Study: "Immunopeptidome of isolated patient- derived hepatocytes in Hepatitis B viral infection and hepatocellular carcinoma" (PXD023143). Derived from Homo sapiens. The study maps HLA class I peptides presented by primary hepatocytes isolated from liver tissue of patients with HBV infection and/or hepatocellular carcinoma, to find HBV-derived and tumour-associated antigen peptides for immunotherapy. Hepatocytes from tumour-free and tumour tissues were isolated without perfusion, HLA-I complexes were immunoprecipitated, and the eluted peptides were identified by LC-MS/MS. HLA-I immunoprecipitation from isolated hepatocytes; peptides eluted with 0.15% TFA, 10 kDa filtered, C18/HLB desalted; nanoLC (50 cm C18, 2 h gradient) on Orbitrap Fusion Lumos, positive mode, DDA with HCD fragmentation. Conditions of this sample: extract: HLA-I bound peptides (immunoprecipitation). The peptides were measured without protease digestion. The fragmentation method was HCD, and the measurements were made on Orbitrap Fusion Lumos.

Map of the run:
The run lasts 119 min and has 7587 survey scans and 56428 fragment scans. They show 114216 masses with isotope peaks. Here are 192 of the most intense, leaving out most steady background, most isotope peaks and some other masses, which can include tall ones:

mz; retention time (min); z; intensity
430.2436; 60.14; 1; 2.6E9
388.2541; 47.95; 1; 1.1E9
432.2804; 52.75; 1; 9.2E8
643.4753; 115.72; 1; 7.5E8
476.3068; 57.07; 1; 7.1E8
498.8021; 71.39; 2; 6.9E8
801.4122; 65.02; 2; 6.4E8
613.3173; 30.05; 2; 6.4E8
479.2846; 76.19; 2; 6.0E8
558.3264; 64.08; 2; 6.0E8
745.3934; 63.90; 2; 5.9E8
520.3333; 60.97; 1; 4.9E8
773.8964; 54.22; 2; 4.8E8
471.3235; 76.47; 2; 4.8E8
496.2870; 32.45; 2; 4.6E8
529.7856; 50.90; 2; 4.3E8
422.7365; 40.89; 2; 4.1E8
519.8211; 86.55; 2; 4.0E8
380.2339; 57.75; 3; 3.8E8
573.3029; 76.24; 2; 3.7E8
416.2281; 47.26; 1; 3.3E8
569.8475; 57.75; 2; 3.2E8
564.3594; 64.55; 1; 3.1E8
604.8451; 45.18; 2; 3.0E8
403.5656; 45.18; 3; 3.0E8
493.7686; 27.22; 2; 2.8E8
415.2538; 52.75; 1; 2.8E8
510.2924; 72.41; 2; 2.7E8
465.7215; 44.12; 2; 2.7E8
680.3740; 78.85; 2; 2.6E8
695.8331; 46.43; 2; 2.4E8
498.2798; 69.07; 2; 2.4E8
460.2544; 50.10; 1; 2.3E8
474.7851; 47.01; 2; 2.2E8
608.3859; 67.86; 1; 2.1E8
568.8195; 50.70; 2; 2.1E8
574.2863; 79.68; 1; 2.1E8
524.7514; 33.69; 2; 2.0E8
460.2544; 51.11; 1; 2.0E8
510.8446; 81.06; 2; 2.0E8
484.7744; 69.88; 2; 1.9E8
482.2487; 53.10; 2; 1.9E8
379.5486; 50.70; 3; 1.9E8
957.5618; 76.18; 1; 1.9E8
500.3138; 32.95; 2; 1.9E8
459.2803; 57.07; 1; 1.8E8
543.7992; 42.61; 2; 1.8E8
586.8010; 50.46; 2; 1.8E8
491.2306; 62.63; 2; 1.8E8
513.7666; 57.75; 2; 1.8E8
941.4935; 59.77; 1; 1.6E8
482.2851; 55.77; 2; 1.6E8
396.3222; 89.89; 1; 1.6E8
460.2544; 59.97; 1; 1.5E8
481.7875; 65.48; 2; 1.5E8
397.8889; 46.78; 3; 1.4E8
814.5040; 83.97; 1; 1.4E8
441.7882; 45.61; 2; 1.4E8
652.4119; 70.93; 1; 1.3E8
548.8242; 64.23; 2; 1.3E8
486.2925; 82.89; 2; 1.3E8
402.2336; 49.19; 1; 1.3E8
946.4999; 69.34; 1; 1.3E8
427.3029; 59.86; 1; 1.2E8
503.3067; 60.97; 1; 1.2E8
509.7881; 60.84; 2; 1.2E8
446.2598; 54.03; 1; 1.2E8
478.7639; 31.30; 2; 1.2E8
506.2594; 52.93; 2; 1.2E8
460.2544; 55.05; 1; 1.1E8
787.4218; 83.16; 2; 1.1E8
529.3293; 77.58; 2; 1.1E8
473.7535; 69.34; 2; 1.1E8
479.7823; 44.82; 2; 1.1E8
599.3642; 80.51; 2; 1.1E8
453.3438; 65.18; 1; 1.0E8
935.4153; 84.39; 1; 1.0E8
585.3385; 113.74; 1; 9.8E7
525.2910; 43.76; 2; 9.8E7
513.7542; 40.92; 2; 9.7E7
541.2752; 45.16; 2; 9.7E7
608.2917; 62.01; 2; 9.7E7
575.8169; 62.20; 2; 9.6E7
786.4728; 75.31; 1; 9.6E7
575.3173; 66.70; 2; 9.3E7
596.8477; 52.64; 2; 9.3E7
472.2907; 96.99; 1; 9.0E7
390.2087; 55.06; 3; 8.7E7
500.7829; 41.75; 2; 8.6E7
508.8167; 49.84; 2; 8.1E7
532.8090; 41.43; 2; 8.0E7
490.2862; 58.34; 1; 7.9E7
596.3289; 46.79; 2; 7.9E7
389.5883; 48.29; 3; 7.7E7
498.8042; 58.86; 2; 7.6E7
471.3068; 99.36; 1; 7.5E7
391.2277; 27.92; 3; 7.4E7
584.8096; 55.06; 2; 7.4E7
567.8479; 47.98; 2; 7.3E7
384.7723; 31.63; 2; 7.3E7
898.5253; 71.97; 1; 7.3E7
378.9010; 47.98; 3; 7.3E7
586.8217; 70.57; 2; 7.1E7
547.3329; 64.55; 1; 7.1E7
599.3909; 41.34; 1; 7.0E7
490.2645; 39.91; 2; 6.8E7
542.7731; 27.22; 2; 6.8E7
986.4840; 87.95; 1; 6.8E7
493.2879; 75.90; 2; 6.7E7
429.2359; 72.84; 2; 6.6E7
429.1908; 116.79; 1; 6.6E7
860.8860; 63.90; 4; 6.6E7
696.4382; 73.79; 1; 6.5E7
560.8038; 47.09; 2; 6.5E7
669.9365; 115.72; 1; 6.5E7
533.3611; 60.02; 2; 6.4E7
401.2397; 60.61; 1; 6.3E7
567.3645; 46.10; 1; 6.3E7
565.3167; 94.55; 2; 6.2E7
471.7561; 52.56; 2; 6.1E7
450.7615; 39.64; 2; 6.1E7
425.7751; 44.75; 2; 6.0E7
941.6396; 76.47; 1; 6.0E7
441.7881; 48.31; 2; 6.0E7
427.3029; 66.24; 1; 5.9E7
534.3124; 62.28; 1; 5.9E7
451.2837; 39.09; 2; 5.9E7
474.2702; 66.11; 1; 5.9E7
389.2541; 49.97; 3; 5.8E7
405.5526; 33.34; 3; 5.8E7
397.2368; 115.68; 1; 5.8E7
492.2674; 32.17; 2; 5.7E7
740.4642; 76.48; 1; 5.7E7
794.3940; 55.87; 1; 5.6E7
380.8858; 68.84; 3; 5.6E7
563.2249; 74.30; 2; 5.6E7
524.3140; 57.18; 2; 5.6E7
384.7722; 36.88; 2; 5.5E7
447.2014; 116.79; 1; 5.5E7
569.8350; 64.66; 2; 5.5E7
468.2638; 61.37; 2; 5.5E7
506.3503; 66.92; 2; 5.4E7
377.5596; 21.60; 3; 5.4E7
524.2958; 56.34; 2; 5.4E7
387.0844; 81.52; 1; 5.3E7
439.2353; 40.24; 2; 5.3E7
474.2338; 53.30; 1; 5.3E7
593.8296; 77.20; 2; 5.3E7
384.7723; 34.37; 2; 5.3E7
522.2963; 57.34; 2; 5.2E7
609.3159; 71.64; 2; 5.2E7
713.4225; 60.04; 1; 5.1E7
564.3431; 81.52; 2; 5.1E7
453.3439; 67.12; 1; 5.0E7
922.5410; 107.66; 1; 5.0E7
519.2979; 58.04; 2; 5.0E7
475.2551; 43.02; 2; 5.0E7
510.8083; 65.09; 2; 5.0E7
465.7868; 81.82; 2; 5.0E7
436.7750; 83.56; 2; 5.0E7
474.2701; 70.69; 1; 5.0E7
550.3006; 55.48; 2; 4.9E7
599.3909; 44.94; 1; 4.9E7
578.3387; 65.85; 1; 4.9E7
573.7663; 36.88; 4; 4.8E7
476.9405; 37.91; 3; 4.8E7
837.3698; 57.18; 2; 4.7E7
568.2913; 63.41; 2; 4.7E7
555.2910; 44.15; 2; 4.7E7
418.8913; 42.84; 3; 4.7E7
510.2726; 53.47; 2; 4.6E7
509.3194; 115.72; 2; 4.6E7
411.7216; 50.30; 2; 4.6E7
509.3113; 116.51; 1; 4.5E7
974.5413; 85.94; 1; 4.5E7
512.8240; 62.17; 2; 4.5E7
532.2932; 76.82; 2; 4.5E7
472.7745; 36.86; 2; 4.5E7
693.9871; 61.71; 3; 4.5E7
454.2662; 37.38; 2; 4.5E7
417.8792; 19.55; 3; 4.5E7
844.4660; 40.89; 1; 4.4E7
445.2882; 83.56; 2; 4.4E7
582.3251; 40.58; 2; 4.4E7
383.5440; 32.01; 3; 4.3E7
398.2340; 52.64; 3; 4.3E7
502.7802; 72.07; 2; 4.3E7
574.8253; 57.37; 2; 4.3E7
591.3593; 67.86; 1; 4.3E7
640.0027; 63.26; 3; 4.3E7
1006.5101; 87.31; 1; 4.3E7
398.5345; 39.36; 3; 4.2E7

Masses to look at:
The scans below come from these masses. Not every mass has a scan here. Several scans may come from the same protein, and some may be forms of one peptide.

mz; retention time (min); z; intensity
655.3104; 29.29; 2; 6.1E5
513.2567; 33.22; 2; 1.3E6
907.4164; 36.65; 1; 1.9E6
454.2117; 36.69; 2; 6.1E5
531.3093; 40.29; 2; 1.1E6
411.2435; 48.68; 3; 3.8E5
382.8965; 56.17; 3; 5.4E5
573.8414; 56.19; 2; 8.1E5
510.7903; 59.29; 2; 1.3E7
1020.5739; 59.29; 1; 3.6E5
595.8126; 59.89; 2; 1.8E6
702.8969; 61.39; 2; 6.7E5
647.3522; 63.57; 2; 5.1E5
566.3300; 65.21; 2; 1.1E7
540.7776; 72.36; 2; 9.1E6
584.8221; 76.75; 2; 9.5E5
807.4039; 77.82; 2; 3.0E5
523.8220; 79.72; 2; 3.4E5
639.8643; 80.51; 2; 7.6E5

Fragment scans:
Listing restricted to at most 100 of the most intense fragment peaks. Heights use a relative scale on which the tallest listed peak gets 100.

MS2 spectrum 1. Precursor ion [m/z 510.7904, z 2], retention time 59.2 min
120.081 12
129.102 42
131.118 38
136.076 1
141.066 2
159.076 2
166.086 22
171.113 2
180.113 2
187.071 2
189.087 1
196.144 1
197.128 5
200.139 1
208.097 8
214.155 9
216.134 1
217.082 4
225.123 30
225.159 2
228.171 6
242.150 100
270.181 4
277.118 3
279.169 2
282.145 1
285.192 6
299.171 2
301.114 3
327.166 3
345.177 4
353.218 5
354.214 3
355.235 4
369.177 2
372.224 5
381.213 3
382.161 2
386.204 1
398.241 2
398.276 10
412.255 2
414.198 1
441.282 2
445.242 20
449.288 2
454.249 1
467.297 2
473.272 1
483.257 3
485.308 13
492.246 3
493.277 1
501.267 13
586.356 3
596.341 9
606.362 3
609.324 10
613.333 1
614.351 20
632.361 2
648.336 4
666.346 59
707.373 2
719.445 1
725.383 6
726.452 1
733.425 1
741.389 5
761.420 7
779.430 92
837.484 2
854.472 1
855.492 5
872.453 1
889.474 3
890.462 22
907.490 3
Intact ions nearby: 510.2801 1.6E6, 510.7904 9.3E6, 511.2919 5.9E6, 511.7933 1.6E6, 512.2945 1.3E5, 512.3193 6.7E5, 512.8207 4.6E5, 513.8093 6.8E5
Annotation:
y1 +F	166.086
y3 +SE	382.161
y5 +VK	609.324
y6 +G	666.346
y7 +I	779.430
y8 +Q	907.490
y8^2+	454.249
b2 +LQ	242.150
b3 +I	355.235
b4 +G	412.255
b7 +VKS	726.452
b8 +E	855.492
y2-H2O	277.118
y4-H2O	492.246
y6-H2O	648.336
y7-H2O	761.420
y7-H2O^2+	381.213
y8-H2O	889.474
y8-NH3	890.462
y8-H2O^2+	445.242
b2-NH3	225.123
b8-H2O	837.484
a2	214.155
int. IG	171.113
int. SE-CO	189.087
int. KS	216.134
int. SE	217.082
int. VK	228.171
int. IGV	270.181
int. GVK	285.192
int. QIG	299.171
int. KSE-H2O	327.166
int. KSE	345.177
int. GVKS	372.224
int. QIGV	398.241
int. IGVK	398.276
F immonium	120.081
Best candidate: LQIGVKSEF
How sure: near certain
Alternative assignments: -
Protein: AP-2 complex subunit alpha-1 (AP2A1, O95782)
Likely also present: ADNIKAQLF (2+, m/z 510.28): b2 187.071, y2 279.169, b3 301.114, b4 414.198, y5 606.362, b6 613.333, y6 719.445, b7 741.389, b8 854.472

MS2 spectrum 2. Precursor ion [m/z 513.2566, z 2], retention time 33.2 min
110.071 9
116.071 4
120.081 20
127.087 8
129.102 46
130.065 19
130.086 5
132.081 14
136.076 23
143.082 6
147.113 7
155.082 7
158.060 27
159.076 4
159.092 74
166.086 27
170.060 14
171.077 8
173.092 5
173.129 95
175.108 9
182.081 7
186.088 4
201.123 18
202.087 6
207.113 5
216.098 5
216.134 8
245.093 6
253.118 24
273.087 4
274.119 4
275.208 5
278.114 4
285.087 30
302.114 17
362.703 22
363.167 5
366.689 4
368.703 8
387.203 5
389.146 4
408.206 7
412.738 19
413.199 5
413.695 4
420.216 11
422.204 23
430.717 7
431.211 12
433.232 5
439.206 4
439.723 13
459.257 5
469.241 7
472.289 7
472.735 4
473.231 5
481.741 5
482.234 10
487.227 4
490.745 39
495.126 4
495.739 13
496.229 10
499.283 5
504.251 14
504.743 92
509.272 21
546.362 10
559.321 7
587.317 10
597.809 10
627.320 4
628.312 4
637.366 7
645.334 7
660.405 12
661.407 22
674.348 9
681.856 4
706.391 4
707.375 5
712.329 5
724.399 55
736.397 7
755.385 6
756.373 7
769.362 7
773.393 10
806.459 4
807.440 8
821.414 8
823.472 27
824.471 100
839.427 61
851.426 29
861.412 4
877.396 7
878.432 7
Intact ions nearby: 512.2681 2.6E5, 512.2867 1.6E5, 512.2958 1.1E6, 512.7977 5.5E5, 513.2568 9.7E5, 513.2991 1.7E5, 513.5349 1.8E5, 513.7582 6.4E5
Annotation:
y1 +F	166.086
y2 +S	253.118
y4 +KQ	509.272
y5 +K	637.366
y6 +S	724.399
y6^2+	362.703
y7 +D	839.427
y7^2+	420.216
b2 +WD	302.114
b3 +S	389.146
b5 +KK	645.334
b6 +Q	773.393
b6^2+	387.203
b7^2+ +S	430.717
y3-H2O	363.167
y6-H2O	706.391
y6-NH3	707.375
y7-H2O	821.414
b5-H2O	627.320
b5-NH3	628.312
b6-H2O	755.385
b6-NH3	756.373
b7-NH3^2+	422.204
a2	274.119
prec-H2O^2+	504.251
prec-NH3^2+	504.743
int. DSKK	459.257
int. SKKQ	472.289
F immonium	120.081
W immonium	159.092
Best candidate: WDSKKQSF
How sure: near certain
Alternative assignments: -
Protein: 5'-AMP-activated protein kinase subunit gamma-1 (PRKAG1, P54619) (or a close relative)

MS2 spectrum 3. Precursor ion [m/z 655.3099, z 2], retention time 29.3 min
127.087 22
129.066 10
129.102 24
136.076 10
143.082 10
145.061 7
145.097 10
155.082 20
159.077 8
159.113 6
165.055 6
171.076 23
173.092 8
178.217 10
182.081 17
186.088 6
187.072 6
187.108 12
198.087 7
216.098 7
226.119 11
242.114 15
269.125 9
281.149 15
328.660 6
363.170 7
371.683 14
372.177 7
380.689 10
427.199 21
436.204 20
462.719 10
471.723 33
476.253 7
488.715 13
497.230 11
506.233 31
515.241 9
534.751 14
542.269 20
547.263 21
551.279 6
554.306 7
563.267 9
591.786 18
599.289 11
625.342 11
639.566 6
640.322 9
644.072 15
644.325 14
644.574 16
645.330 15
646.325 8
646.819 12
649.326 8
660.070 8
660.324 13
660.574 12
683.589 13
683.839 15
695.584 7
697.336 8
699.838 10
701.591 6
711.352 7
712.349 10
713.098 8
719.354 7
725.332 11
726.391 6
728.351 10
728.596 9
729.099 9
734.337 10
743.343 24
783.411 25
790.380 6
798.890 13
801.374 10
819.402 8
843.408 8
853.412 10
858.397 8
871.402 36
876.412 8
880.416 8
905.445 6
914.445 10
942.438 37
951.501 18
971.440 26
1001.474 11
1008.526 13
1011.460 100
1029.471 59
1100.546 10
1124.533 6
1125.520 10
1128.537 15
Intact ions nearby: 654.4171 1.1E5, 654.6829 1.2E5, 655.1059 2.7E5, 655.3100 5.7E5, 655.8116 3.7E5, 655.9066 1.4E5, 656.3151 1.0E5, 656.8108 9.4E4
Annotation:
y1 +Y	182.081
y2 +V	281.149
b4	542.269
b5 +G	599.289
b6^2+ +G	328.660
b7 +S	743.343
b7^2+	372.177
b8 +Q	871.402
b8^2+	436.204
b9 +A	942.438
b9^2+	471.723
b10 +S	1029.471
b10^2+	515.241
b11 +V	1128.537
b7-H2O	725.332
b7-H2O^2+	363.170
b8-H2O^2+	427.199
b9-H2O^2+	462.719
b10-H2O	1011.460
b10-H2O^2+	506.233
a8	843.408
a9	914.445
a10	1001.474
a11	1100.546
Y immonium	136.076
Best candidate: RQQEGGSQASVY
How sure: near certain
Alternative assignments: -
Protein: Activating molecule in BECN1-regulated autophagy protein 1 (AMBRA1, Q9C0C7)

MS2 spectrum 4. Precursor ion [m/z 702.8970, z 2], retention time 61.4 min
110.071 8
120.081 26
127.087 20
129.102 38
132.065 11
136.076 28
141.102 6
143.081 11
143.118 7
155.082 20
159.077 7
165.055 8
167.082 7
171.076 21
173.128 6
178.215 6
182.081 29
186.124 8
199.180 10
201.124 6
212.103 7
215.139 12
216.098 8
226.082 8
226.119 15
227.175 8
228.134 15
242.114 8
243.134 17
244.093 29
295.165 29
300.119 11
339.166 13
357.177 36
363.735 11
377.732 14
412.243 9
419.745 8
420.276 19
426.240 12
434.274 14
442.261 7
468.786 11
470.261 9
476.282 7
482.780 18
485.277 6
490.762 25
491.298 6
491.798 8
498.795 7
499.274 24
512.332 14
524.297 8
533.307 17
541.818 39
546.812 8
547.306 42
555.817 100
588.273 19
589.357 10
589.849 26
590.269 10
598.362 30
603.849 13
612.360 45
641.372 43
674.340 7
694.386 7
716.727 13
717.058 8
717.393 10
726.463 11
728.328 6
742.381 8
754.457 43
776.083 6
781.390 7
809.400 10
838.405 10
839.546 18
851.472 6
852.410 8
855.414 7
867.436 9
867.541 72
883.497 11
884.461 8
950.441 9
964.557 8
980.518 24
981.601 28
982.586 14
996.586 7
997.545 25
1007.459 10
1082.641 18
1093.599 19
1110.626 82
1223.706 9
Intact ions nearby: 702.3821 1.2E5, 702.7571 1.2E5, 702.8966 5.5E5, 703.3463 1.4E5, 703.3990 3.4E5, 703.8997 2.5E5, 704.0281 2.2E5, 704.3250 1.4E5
Annotation:
y1 +Y	182.081
y2 +L	295.165
b4	512.332
b5 +E	641.372
b6 +I	754.457
b6^2+	377.732
b7 +L	867.541
b7^2+	434.274
b8^2+ +N	491.298
b9 +E	1110.626
b9^2+	555.817
b10 +L	1223.706
b10^2+	612.360
b8-NH3	964.557
b8-NH3^2+	482.780
b9-NH3	1093.599
b9-H2O^2+	546.812
b9-NH3^2+	547.306
b10-NH3^2+	603.849
a6	726.463
a7	839.546
prec-NH3^2+	694.386
int. LNE-H2O	339.166
int. LNE	357.177
int. EILN	470.261
Y immonium	136.076
Best candidate: RQKVEILNELY
How sure: near certain
Alternative assignments: -
Protein: Transport and Golgi organization protein 1 homolog (MIA3, Q5JRA6)

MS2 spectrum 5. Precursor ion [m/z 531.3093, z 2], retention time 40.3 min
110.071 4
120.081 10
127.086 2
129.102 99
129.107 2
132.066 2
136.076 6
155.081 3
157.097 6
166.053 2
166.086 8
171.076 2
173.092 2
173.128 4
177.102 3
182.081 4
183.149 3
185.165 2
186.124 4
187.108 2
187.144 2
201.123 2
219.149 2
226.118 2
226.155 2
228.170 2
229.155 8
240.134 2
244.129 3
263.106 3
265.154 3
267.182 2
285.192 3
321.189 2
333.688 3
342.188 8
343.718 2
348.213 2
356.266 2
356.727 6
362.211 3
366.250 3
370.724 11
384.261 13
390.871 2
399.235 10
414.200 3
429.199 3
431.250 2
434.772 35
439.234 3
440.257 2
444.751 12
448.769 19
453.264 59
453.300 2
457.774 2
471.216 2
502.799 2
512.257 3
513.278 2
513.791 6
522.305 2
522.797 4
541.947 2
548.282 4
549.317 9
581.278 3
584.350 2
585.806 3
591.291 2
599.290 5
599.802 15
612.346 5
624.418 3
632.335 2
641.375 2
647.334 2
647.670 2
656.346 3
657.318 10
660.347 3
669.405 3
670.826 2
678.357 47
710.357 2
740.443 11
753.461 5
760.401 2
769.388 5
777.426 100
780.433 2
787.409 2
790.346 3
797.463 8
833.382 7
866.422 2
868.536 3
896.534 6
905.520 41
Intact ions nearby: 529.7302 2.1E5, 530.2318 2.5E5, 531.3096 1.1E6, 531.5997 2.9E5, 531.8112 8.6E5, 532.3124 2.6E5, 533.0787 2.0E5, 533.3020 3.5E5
Annotation:
y1 +F	166.086
y2 +V	265.154
y4 +RQ	549.317
y5 +E	678.357
y6 +V	777.426
y7 +K	905.520
y7^2+	453.264
y8^2+ +V	502.799
b2 +GV	157.097
b3 +K	285.192
b4 +V	384.261
b6 +ER	669.405
b7 +Q	797.463
b7^2+	399.235
b8 +V	896.534
b8^2+	448.769
y5-H2O	660.347
y6-NH3	760.401
y7-NH3^2+	444.751
b3-H2O	267.182
b4-H2O	366.250
b7-NH3	780.433
b8-NH3^2+	440.257
a2	129.102
a4	356.266
a8	868.536
prec-H2O^2+	522.305
prec-NH3^2+	522.797
int. VK	228.170
int. VERQ	513.278
F immonium	120.081
Best candidate: GVKVERQVF
How sure: near certain
Alternative assignments: -
Protein: Cathepsin D (CTSD, P07339)

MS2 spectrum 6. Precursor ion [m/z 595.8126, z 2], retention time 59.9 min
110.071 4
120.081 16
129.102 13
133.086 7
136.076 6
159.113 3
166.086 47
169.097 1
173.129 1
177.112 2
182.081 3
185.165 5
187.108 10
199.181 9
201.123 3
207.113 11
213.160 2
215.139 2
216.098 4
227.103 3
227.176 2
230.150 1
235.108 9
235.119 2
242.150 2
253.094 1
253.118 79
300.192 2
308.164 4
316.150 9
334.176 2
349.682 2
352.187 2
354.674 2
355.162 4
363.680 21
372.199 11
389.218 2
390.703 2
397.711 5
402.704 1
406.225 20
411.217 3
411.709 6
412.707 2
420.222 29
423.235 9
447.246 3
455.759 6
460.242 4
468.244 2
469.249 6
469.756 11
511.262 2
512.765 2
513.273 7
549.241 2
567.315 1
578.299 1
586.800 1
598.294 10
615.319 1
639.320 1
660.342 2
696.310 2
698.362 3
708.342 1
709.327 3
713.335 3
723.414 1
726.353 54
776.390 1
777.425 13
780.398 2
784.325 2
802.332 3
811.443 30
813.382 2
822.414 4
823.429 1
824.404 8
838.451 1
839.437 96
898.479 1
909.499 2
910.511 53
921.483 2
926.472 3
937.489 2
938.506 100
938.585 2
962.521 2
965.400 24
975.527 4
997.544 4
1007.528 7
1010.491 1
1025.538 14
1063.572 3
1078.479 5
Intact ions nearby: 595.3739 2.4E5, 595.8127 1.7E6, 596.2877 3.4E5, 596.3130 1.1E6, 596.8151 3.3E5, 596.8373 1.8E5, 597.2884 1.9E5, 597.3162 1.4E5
Annotation:
y1 +F	166.086
y2 +S	253.118
y3 +V	352.187
y8	975.527
b2 +SQ	216.098
b3 +R	372.199
b4 +P	469.249
b5 +E	598.294
b6 +Q	726.353
b6^2+	363.680
b7 +L	839.437
b7^2+	420.222
b8 +V	938.506
b8^2+	469.756
b9 +S	1025.538
b9^2+	513.273
y2-H2O	235.108
y3-H2O	334.176
b6-H2O	708.342
b6-NH3	709.327
b6-H2O^2+	354.674
b7-NH3	822.414
b7-H2O^2+	411.217
b7-NH3^2+	411.709
b8-NH3	921.483
b9-H2O	1007.528
a6	698.362
a7	811.443
a8	910.511
a9	997.544
int. VS-CO	159.113
int. VS-H2O	169.097
int. LV-CO	185.165
int. VS	187.108
int. LV	213.160
int. PE	227.103
int. QL	242.150
int. LVS	300.192
int. PEQ	355.162
int. PEQL	468.244
int. QRPE	511.262
int. PEQLV	567.315
F immonium	120.081
Best candidate: SQRPEQLVSF
How sure: near certain
Alternative assignments: -
Protein: Sodium/nucleoside cotransporter 1 (SLC28A1, O00337)

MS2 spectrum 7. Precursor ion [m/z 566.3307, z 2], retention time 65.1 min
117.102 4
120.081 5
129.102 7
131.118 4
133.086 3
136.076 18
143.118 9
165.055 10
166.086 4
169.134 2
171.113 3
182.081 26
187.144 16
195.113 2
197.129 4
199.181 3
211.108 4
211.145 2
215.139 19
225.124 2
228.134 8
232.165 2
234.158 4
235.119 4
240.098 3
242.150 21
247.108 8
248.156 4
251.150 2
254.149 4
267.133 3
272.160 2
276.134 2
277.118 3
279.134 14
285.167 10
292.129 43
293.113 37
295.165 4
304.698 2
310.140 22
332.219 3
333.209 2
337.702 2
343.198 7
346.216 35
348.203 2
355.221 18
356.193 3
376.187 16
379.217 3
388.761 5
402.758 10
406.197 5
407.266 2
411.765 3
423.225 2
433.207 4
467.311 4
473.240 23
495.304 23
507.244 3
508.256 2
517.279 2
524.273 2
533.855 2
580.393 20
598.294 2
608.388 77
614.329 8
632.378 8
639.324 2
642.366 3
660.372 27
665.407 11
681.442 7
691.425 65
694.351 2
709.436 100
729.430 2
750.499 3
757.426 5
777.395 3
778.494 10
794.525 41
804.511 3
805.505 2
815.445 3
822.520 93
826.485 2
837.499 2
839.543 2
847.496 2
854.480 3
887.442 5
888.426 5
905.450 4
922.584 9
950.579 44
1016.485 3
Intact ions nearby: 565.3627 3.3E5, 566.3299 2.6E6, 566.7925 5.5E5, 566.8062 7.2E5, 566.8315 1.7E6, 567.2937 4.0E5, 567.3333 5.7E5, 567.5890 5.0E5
Annotation:
y1 +Y	182.081
y2 +Q	310.140
y3 +L	423.225
y4 +T	524.273
y7 +PLI	847.496
b2 +RQ	285.167
b4 +PL	495.304
b4^2+	248.156
b5 +I	608.388
b5^2+	304.698
b6 +T	709.436
b6^2+	355.221
b7 +L	822.520
b7^2+	411.765
b8 +Q	950.579
y2-H2O	292.129
y2-NH3	293.113
y3-NH3	406.197
y4-NH3	507.244
b6-H2O	691.425
b6-H2O^2+	346.216
b7-H2O	804.511
b7-H2O^2+	402.758
a4	467.311
a5	580.393
a6	681.442
a7	794.525
a8	922.584
int. IT-CO	187.144
int. IT-H2O	197.129
int. PL	211.145
int. IT	215.139
int. LQ	242.150
int. TLQ	343.198
Y immonium	136.076
Best candidate: RQPLITLQY
How sure: near certain
Alternative assignments: -
Protein: Vacuole membrane protein 1 (VMP1, Q96GC9)
Likely also present: VQQYPHITF (2+, m/z 566.79): y1 166.086, b2 228.134, y2 267.133, b3 356.193, y4 517.279, y5 614.329, y6 777.395, y7 905.450

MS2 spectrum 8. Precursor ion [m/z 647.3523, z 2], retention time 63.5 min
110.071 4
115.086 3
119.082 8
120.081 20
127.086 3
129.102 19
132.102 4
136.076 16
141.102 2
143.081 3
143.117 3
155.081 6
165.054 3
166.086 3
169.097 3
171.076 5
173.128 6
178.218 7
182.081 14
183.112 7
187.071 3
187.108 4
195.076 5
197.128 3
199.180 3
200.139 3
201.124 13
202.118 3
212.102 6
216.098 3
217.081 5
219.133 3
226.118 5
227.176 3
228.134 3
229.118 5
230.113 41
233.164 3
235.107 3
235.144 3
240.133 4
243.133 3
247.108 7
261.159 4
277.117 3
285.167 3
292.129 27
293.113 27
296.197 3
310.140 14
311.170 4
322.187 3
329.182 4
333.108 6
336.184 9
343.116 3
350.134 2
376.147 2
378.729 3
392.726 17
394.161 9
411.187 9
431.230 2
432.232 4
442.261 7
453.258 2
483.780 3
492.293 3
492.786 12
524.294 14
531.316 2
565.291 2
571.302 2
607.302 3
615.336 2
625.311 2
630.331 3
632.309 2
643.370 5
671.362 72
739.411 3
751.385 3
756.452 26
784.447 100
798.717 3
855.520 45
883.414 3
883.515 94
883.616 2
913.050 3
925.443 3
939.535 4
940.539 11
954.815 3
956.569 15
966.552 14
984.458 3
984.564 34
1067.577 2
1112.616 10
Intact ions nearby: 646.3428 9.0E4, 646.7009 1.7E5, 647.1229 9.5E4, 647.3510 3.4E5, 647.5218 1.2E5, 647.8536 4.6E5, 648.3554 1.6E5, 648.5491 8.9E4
Annotation:
y1 +Y	182.081
y2 +Q	310.140
y3 +T	411.187
b2 +RQ	285.167
b4 +PA	453.258
b5 +A	524.294
b6 +F	671.362
b6^2+	336.184
b7 +I	784.447
b7^2+	392.726
b8 +V	883.515
b8^2+	442.261
b9 +T	984.564
b9^2+	492.786
b10 +Q	1112.616
y2-H2O	292.129
y2-NH3	293.113
y3-NH3	394.161
b9-H2O	966.552
b9-H2O^2+	483.780
a6	643.370
a7	756.452
a8	855.520
a9	956.569
int. AA-CO	115.086
int. PA-CO	141.102
int. AA	143.081
int. PA	169.097
int. VT-CO	173.128
int. VT-H2O	183.112
int. VT	201.124
int. TQ-CO	202.118
int. TQ-H2O	212.102
int. QP	226.118
int. TQ	230.113
int. FI-CO	233.164
int. PAA	240.133
int. FI	261.159
int. VTQ-H2O	311.170
int. VTQ	329.182
F immonium	120.081
Y immonium	136.076
Best candidate: RQPAAFIVTQY
How sure: near certain
Alternative assignments: -
Protein: Receptor-type tyrosine-protein phosphatase kappa (PTPRK, Q15262)

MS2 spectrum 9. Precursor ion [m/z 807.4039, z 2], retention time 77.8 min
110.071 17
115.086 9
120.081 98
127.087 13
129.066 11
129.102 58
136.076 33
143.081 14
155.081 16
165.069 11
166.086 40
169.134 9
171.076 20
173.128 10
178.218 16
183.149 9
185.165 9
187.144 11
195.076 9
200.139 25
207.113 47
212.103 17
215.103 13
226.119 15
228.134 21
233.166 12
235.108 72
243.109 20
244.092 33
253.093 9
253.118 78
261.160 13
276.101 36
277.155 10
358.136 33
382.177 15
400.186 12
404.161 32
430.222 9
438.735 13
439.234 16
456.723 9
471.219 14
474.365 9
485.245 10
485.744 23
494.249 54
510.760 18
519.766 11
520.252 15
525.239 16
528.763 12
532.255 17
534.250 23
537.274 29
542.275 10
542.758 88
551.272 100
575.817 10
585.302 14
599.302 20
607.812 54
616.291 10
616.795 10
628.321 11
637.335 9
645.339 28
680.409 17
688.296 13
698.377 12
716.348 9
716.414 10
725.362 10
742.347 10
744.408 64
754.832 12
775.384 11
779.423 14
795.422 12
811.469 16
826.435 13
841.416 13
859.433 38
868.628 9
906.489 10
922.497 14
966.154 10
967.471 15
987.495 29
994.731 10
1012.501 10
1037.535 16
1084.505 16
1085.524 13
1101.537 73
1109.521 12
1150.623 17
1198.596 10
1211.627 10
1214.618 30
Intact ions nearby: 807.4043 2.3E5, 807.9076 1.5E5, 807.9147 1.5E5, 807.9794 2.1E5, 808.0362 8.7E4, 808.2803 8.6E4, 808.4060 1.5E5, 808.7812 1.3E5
Annotation:
y1 +F	166.086
y2 +S	253.118
y3 +F	400.186
b2 +M[Oxidation]Q	276.101
b3 +Q	404.161
b4 +K	532.255
b5 +L	645.339
b6 +V	744.408
b7 +D	859.433
b7^2+	430.222
b8 +Q	987.495
b8^2+	494.249
b9 +N	1101.537
b9^2+	551.272
b10 +I	1214.618
b10^2+	607.812
y2-H2O	235.108
y3-H2O	382.177
b2-CH4SO	212.103
b6-CH4SO	680.409
b7-H2O	841.416
b8-H2O^2+	485.245
b9-CH4SO	1037.535
b9-NH3	1084.505
b9-NH3^2+	542.758
b10-CH4SO	1150.623
b10-NH3^2+	599.302
b12-NH3^2+	716.348
a6	716.414
int. NI-CO	200.139
int. VD	215.103
int. NI	228.134
int. IF-CO	233.166
int. QN	243.109
int. DQ	244.092
int. IF	261.160
int. DQN	358.136
int. DQNI	471.219
F immonium	120.081
Best candidate: M[Oxidation]QQKLVDQNIFSF
How sure: near certain
Alternative assignments: -
Protein: Cathepsin D (CTSD, P07339)

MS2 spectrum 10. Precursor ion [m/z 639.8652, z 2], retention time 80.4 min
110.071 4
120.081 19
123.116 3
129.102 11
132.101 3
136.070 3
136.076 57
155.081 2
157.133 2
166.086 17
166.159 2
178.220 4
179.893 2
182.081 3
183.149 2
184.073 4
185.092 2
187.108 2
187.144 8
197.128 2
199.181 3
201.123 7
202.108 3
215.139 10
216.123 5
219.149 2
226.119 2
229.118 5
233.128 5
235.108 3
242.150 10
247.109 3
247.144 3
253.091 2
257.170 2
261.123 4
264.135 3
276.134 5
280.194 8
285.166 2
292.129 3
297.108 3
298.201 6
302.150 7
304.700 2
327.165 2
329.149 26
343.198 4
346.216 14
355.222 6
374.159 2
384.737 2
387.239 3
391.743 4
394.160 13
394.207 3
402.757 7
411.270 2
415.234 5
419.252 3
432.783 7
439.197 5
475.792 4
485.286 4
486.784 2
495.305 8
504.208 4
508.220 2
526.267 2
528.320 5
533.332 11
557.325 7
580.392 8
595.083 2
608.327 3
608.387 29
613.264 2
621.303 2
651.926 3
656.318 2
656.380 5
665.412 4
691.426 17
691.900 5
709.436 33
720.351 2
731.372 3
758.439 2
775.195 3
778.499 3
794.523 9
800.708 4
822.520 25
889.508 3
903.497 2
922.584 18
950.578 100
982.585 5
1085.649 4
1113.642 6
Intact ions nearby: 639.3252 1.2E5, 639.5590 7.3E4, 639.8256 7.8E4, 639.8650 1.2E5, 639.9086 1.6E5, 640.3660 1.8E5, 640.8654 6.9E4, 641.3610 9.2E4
Relative to scan 7, this peptide measures about 147.07 Da heavier. Shared peaks include that scan's b2, b4, b5, b5^2+, b6, b6^2+, b7 and b8. Shifted by that mass: that scan's y1 to 329.149 (y2 here).
Annotation:
y1 +F	166.086
y2 +Y	329.149
b2 +RQ	285.166
b4 +PL	495.305
b5 +I	608.387
b5^2+	304.700
b6 +T	709.436
b6^2+	355.222
b7 +L	822.520
b8 +Q	950.578
b8^2+	475.792
b9 +Y	1113.642
b9^2+	557.325
y3-H2O	439.197
b6-H2O	691.426
b6-H2O^2+	346.216
b7-H2O^2+	402.757
a2	257.170
a5	580.392
a7	794.523
a8	922.584
a9	1085.649
int. IT-CO	187.144
int. IT-H2O	197.128
int. IT	215.139
int. QP	226.119
int. LQ	242.150
int. QY-CO	264.135
int. QY	292.129
int. TLQ	343.198
F immonium	120.081
Y immonium	136.076
Best candidate: RQPLITLQYF
How sure: near certain
Alternative assignments: -
Protein: Vacuole membrane protein 1 (VMP1, Q96GC9)

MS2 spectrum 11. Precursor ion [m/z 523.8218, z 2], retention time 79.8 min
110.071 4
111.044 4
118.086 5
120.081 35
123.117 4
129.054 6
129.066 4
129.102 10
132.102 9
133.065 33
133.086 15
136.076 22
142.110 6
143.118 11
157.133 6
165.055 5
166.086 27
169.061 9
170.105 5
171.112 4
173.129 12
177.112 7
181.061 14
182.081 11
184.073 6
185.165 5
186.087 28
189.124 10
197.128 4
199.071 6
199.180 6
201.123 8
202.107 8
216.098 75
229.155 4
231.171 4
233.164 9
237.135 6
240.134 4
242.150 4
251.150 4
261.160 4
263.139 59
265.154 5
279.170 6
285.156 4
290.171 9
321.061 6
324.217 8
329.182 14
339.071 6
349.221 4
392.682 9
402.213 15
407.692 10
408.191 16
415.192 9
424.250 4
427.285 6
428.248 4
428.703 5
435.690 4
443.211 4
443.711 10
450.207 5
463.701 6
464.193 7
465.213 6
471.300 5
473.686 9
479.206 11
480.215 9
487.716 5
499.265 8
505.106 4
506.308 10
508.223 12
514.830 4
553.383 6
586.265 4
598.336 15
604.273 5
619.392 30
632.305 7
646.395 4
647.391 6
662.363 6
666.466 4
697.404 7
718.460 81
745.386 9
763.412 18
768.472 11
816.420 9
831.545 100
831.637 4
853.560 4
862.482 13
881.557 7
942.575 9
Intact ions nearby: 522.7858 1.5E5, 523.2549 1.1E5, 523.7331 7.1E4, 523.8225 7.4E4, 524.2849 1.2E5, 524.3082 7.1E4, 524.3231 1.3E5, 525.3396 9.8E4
Annotation:
y1 +F	166.086
y2 +L	279.170
y4 +RA	506.308
y5 +L	619.392
y6 +V	718.460
y7 +I	831.545
b2 +SQ	216.098
b3 +I	329.182
b4 +V	428.248
b6^2+ +LR	349.221
b7 +A	768.472
b8 +L	881.557
y2-H2O	261.160
y8-NH3	942.575
b2-NH3	199.071
a8	853.560
F immonium	120.081
Best candidate: SQIVLRALF
How sure: near certain
Alternative assignments: -
Protein: Sodium/nucleoside cotransporter 1 (SLC28A1, O00337)
Likely also present: GQVTFLHVF (2+, m/z 524.28): b2 186.087, y2 265.154, b3 285.156, y3 402.213, y5 662.363, y6 763.412, y7 862.482

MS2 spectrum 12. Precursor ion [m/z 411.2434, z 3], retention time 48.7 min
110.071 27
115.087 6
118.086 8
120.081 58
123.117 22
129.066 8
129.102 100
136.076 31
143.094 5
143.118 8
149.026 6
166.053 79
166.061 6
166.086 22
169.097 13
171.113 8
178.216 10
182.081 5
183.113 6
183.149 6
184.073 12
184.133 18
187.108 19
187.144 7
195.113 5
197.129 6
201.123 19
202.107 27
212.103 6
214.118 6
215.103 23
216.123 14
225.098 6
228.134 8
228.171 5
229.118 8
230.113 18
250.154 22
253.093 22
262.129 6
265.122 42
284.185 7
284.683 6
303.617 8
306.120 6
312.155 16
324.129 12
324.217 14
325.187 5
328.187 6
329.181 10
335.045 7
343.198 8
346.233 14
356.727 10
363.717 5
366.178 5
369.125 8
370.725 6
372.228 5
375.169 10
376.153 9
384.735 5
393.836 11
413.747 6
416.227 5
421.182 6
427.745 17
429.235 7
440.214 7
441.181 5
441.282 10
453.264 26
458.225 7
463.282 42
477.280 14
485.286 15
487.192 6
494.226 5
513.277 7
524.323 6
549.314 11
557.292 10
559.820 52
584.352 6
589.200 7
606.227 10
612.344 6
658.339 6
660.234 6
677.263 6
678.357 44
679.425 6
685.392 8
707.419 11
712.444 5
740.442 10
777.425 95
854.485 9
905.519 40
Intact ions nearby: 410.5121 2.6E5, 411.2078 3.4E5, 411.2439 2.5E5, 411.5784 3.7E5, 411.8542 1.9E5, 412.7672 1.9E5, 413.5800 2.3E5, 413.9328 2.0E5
Compared with scan 5, this peptide measures about 170.10 Da heavier. Recurring here: scan 5's y1, y4, y5, y6, y7 and y7^2+.
Annotation:
y1 +F	166.086
y4 +RQV	549.314
y5 +E	678.357
y6 +V	777.425
y7 +K	905.519
y7^2+	453.264
y10^2+ +GGV	559.820
b2 +LG	171.113
b3 +G	228.134
a2	143.118
int. GGV	214.118
int. VERQ	513.277
F immonium	120.081
Best candidate: LGGVKVERQVF
How sure: near certain
Alternative assignments: -
Protein: Cathepsin D (CTSD, P07339)

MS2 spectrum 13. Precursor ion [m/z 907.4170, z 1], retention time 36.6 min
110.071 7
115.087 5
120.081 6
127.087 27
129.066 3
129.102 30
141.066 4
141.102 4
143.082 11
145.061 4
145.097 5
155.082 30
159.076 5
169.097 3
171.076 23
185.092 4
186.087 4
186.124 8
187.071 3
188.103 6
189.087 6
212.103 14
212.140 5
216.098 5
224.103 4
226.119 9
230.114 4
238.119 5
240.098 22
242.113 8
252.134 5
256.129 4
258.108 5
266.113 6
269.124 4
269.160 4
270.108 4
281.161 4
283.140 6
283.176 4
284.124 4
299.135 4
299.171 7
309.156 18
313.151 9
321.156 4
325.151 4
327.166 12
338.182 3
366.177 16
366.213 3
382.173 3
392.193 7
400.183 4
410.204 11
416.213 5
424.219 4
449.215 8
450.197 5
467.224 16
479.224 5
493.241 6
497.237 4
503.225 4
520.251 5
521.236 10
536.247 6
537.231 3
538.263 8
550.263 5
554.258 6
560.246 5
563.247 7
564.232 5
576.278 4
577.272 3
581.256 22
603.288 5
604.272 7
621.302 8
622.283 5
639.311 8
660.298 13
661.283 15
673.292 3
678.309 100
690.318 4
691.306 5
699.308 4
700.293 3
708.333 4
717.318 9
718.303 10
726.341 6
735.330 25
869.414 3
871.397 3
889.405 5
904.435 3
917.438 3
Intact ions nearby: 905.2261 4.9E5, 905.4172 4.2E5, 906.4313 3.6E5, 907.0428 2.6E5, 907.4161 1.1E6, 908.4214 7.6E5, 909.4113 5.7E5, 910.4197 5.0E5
Annotation:
y5	581.256
y6 +P	678.309
y7 +G	735.330
b3 +ATG	230.114
b4 +P	327.166
b5 +P	424.219
b6 +N	538.263
b7 +T	639.311
b8 +S	726.341
y5-H2O	563.247
y5-NH3	564.232
y6-H2O	660.298
y6-NH3	661.283
y7-H2O	717.318
y7-NH3	718.303
b4-H2O	309.156
b6-H2O	520.251
b6-NH3	521.236
b7-H2O	621.302
b7-NH3	622.283
b8-H2O	708.333
a2	145.097
a4	299.171
prec-H2O	889.405
int. TGP-H2O	238.119
int. GPP	252.134
int. TGP	256.129
int. PNT	313.151
int. GPPN	366.177
int. PNTS	400.183
int. PPNT	410.204
int. PPNTS	497.237
Best candidate: ATGPPNTSY
How sure: near certain
Alternative assignments: -
Protein: Tumor susceptibility gene 101 protein (TSG101, Q99816)

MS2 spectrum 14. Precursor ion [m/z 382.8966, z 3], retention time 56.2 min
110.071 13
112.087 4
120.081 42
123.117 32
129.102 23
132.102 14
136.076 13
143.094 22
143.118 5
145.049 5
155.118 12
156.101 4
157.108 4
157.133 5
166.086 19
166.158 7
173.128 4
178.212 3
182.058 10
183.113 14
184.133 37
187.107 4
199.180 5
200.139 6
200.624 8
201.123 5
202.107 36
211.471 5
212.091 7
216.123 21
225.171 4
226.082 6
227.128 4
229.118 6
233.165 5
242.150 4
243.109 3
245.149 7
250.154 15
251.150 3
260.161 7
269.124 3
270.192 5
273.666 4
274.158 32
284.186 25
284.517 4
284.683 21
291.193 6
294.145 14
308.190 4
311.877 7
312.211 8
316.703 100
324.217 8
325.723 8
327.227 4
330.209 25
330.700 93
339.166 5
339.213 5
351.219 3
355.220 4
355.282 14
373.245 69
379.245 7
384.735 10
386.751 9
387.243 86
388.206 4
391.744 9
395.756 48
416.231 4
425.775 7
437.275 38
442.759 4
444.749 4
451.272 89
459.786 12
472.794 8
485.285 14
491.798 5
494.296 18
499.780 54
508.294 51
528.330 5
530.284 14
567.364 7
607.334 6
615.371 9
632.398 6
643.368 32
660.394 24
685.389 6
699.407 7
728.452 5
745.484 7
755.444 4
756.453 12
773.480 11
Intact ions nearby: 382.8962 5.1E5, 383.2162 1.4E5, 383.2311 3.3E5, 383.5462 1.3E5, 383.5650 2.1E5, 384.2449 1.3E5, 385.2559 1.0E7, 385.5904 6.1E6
Annotation:
y1 +I	132.102
b2^2+ +RR	157.108
b3^2+ +S	200.624
b4^2+ +F	274.158
b5 +I	660.394
b5^2+	330.700
b6 +I	773.480
b6^2+	387.243
b7^2+ +Q	451.272
b8^2+ +N	508.294
y2-NH3	229.118
b4-NH3	530.284
b5-NH3	643.368
b6-NH3	756.453
b7-NH3^2+	442.759
b8-NH3^2+	499.780
a5	632.398
a6	745.484
R-NH3 immonium	112.087
F immonium	120.081
Best candidate: RRSFIIQNI
How sure: near certain
Alternative assignments: -
Protein: Testis-specific Y-encoded-like protein 4 (TSPYL4, Q9UJ04) (or a close relative)

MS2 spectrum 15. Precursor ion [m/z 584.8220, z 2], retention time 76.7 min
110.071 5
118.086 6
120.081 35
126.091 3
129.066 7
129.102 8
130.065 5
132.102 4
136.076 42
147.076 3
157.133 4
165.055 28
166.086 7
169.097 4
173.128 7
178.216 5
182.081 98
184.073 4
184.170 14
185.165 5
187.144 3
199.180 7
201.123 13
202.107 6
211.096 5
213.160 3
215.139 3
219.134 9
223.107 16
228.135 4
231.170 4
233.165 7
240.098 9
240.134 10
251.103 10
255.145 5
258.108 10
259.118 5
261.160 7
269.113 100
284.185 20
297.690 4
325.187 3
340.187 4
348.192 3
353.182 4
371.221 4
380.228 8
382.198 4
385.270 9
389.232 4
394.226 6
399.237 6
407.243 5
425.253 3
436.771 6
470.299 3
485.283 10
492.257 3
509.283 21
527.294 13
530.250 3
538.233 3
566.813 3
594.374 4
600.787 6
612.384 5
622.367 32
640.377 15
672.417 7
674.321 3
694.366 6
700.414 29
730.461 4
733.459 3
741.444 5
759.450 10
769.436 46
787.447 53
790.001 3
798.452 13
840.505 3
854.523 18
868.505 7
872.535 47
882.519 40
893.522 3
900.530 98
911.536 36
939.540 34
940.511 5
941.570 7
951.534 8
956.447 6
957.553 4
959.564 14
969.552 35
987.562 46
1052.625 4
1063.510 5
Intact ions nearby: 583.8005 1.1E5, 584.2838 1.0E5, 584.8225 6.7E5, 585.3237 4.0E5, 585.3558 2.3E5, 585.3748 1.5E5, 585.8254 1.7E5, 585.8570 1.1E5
Annotation:
y1 +Y	182.081
y2 +S	269.113
y3 +L	382.198
y6 +RIF	798.452
y7 +I	911.536
b2 +EQ	258.108
b4 +IR	527.294
b5 +I	640.377
b6 +F	787.447
b6^2+	394.226
b7 +L	900.530
b8 +S	987.562
y2-H2O	251.103
y7-H2O	893.522
b2-H2O	240.098
b3-H2O	353.182
b4-H2O	509.283
b4-H2O^2+	255.145
b5-H2O	622.367
b6-H2O	769.436
b7-H2O	882.519
b8-H2O	969.552
b8-H2O^2+	485.283
a5	612.384
a6	759.450
a7	872.535
a8	959.564
int. LS-CO	173.128
int. LS	201.123
int. IF-CO	233.165
int. IF	261.160
int. FLS	348.192
F immonium	120.081
Y immonium	136.076
Best candidate: EQIRIFLSY
How sure: near certain
Alternative assignments: -
Protein: Sodium/nucleoside cotransporter 1 (SLC28A1, O00337)

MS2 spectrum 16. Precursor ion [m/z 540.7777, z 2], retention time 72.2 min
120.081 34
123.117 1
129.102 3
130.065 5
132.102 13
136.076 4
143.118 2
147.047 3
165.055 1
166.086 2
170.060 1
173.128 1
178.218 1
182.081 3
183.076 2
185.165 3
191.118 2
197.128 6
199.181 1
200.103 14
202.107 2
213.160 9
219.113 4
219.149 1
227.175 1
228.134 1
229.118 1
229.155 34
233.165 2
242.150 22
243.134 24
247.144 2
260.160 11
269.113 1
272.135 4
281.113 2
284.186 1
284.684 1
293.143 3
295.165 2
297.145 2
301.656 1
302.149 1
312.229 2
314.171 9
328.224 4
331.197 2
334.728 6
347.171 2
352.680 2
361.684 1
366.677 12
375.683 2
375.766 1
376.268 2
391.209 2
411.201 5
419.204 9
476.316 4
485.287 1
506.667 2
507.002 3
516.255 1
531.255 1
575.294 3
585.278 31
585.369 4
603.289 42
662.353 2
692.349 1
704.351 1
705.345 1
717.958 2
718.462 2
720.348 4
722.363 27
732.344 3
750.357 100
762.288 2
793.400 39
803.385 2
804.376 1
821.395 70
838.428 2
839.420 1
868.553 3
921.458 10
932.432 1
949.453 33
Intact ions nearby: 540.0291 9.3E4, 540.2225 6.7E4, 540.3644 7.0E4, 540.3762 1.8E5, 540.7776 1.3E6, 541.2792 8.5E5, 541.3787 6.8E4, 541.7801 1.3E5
Annotation:
y1 +L	132.102
y2 +Q	260.160
y3 +A	331.197
y6 +PSF	662.353
b2 +RD	272.135
b3 +F	419.204
b4 +P	516.255
b5 +S	603.289
b5^2+	302.149
b6 +F	750.357
b6^2+	375.683
b7 +A	821.395
b7^2+	411.201
b8 +Q	949.453
y2-H2O	242.150
y2-NH3	243.134
y3-NH3	314.171
b5-H2O	585.278
b5-H2O^2+	293.143
b6-H2O	732.344
b6-H2O^2+	366.677
b7-H2O	803.385
b7-NH3	804.376
b8-NH3	932.432
a3	391.209
a5	575.294
a6	722.363
a7	793.400
a8	921.458
int. FA-CO	191.118
int. AQ	200.103
int. FA	219.113
int. FAQ	347.171
int. PSFAQ	531.255
F immonium	120.081
Best candidate: RDFPSFAQL
How sure: near certain
Alternative assignments: -
Protein: Diphosphomevalonate decarboxylase (MVD, P53602)

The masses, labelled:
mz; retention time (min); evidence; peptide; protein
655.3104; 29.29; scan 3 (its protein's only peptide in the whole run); RQQEGGSQASVY; AMBRA1 (rests on one peptide)
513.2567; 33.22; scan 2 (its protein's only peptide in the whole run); WDSKKQSF; PRKAG1 (or a close relative) (rests on one peptide)
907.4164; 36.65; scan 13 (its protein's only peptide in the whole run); ATGPPNTSY; TSG101 (rests on one peptide)
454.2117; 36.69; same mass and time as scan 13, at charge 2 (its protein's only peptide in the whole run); ATGPPNTSY; TSG101 (rests on one peptide)
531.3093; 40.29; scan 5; GVKVERQVF; CTSD
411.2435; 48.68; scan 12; LGGVKVERQVF; CTSD
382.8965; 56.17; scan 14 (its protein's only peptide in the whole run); RRSFIIQNI; TSPYL4 (or a close relative) (rests on one peptide)
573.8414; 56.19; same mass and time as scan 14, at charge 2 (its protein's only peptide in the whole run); RRSFIIQNI; TSPYL4 (or a close relative) (rests on one peptide)
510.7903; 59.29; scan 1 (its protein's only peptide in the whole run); LQIGVKSEF; AP2A1 (rests on one peptide)
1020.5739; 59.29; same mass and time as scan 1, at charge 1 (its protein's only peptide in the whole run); LQIGVKSEF; AP2A1 (rests on one peptide)
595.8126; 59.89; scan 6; SQRPEQLVSF; SLC28A1
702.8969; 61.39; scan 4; RQKVEILNELY; MIA3
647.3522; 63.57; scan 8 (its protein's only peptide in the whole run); RQPAAFIVTQY; PTPRK (rests on one peptide)
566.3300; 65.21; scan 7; RQPLITLQY; VMP1
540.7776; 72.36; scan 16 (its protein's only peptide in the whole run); RDFPSFAQL; MVD (rests on one peptide)
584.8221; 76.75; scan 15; EQIRIFLSY; SLC28A1
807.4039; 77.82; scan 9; M[Oxidation]QQKLVDQNIFSF; CTSD
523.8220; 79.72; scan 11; SQIVLRALF; SLC28A1
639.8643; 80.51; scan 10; RQPLITLQYF; VMP1

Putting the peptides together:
- Scans 5, 9 and 12: 3 peptides of Cathepsin D (CTSD, P07339). These scans cover residues 169-179 and 219-231 of its 412 residues.
- Scans 6, 11 and 15: 3 peptides of Sodium/nucleoside cotransporter 1 (SLC28A1, O00337). These scans cover residues 173-182, 236-244 and 566-574 of its 649 residues.
- Scans 7 and 10: 2 peptides of Vacuole membrane protein 1 (VMP1, Q96GC9). These scans cover residues 48-57 of its 406 residues.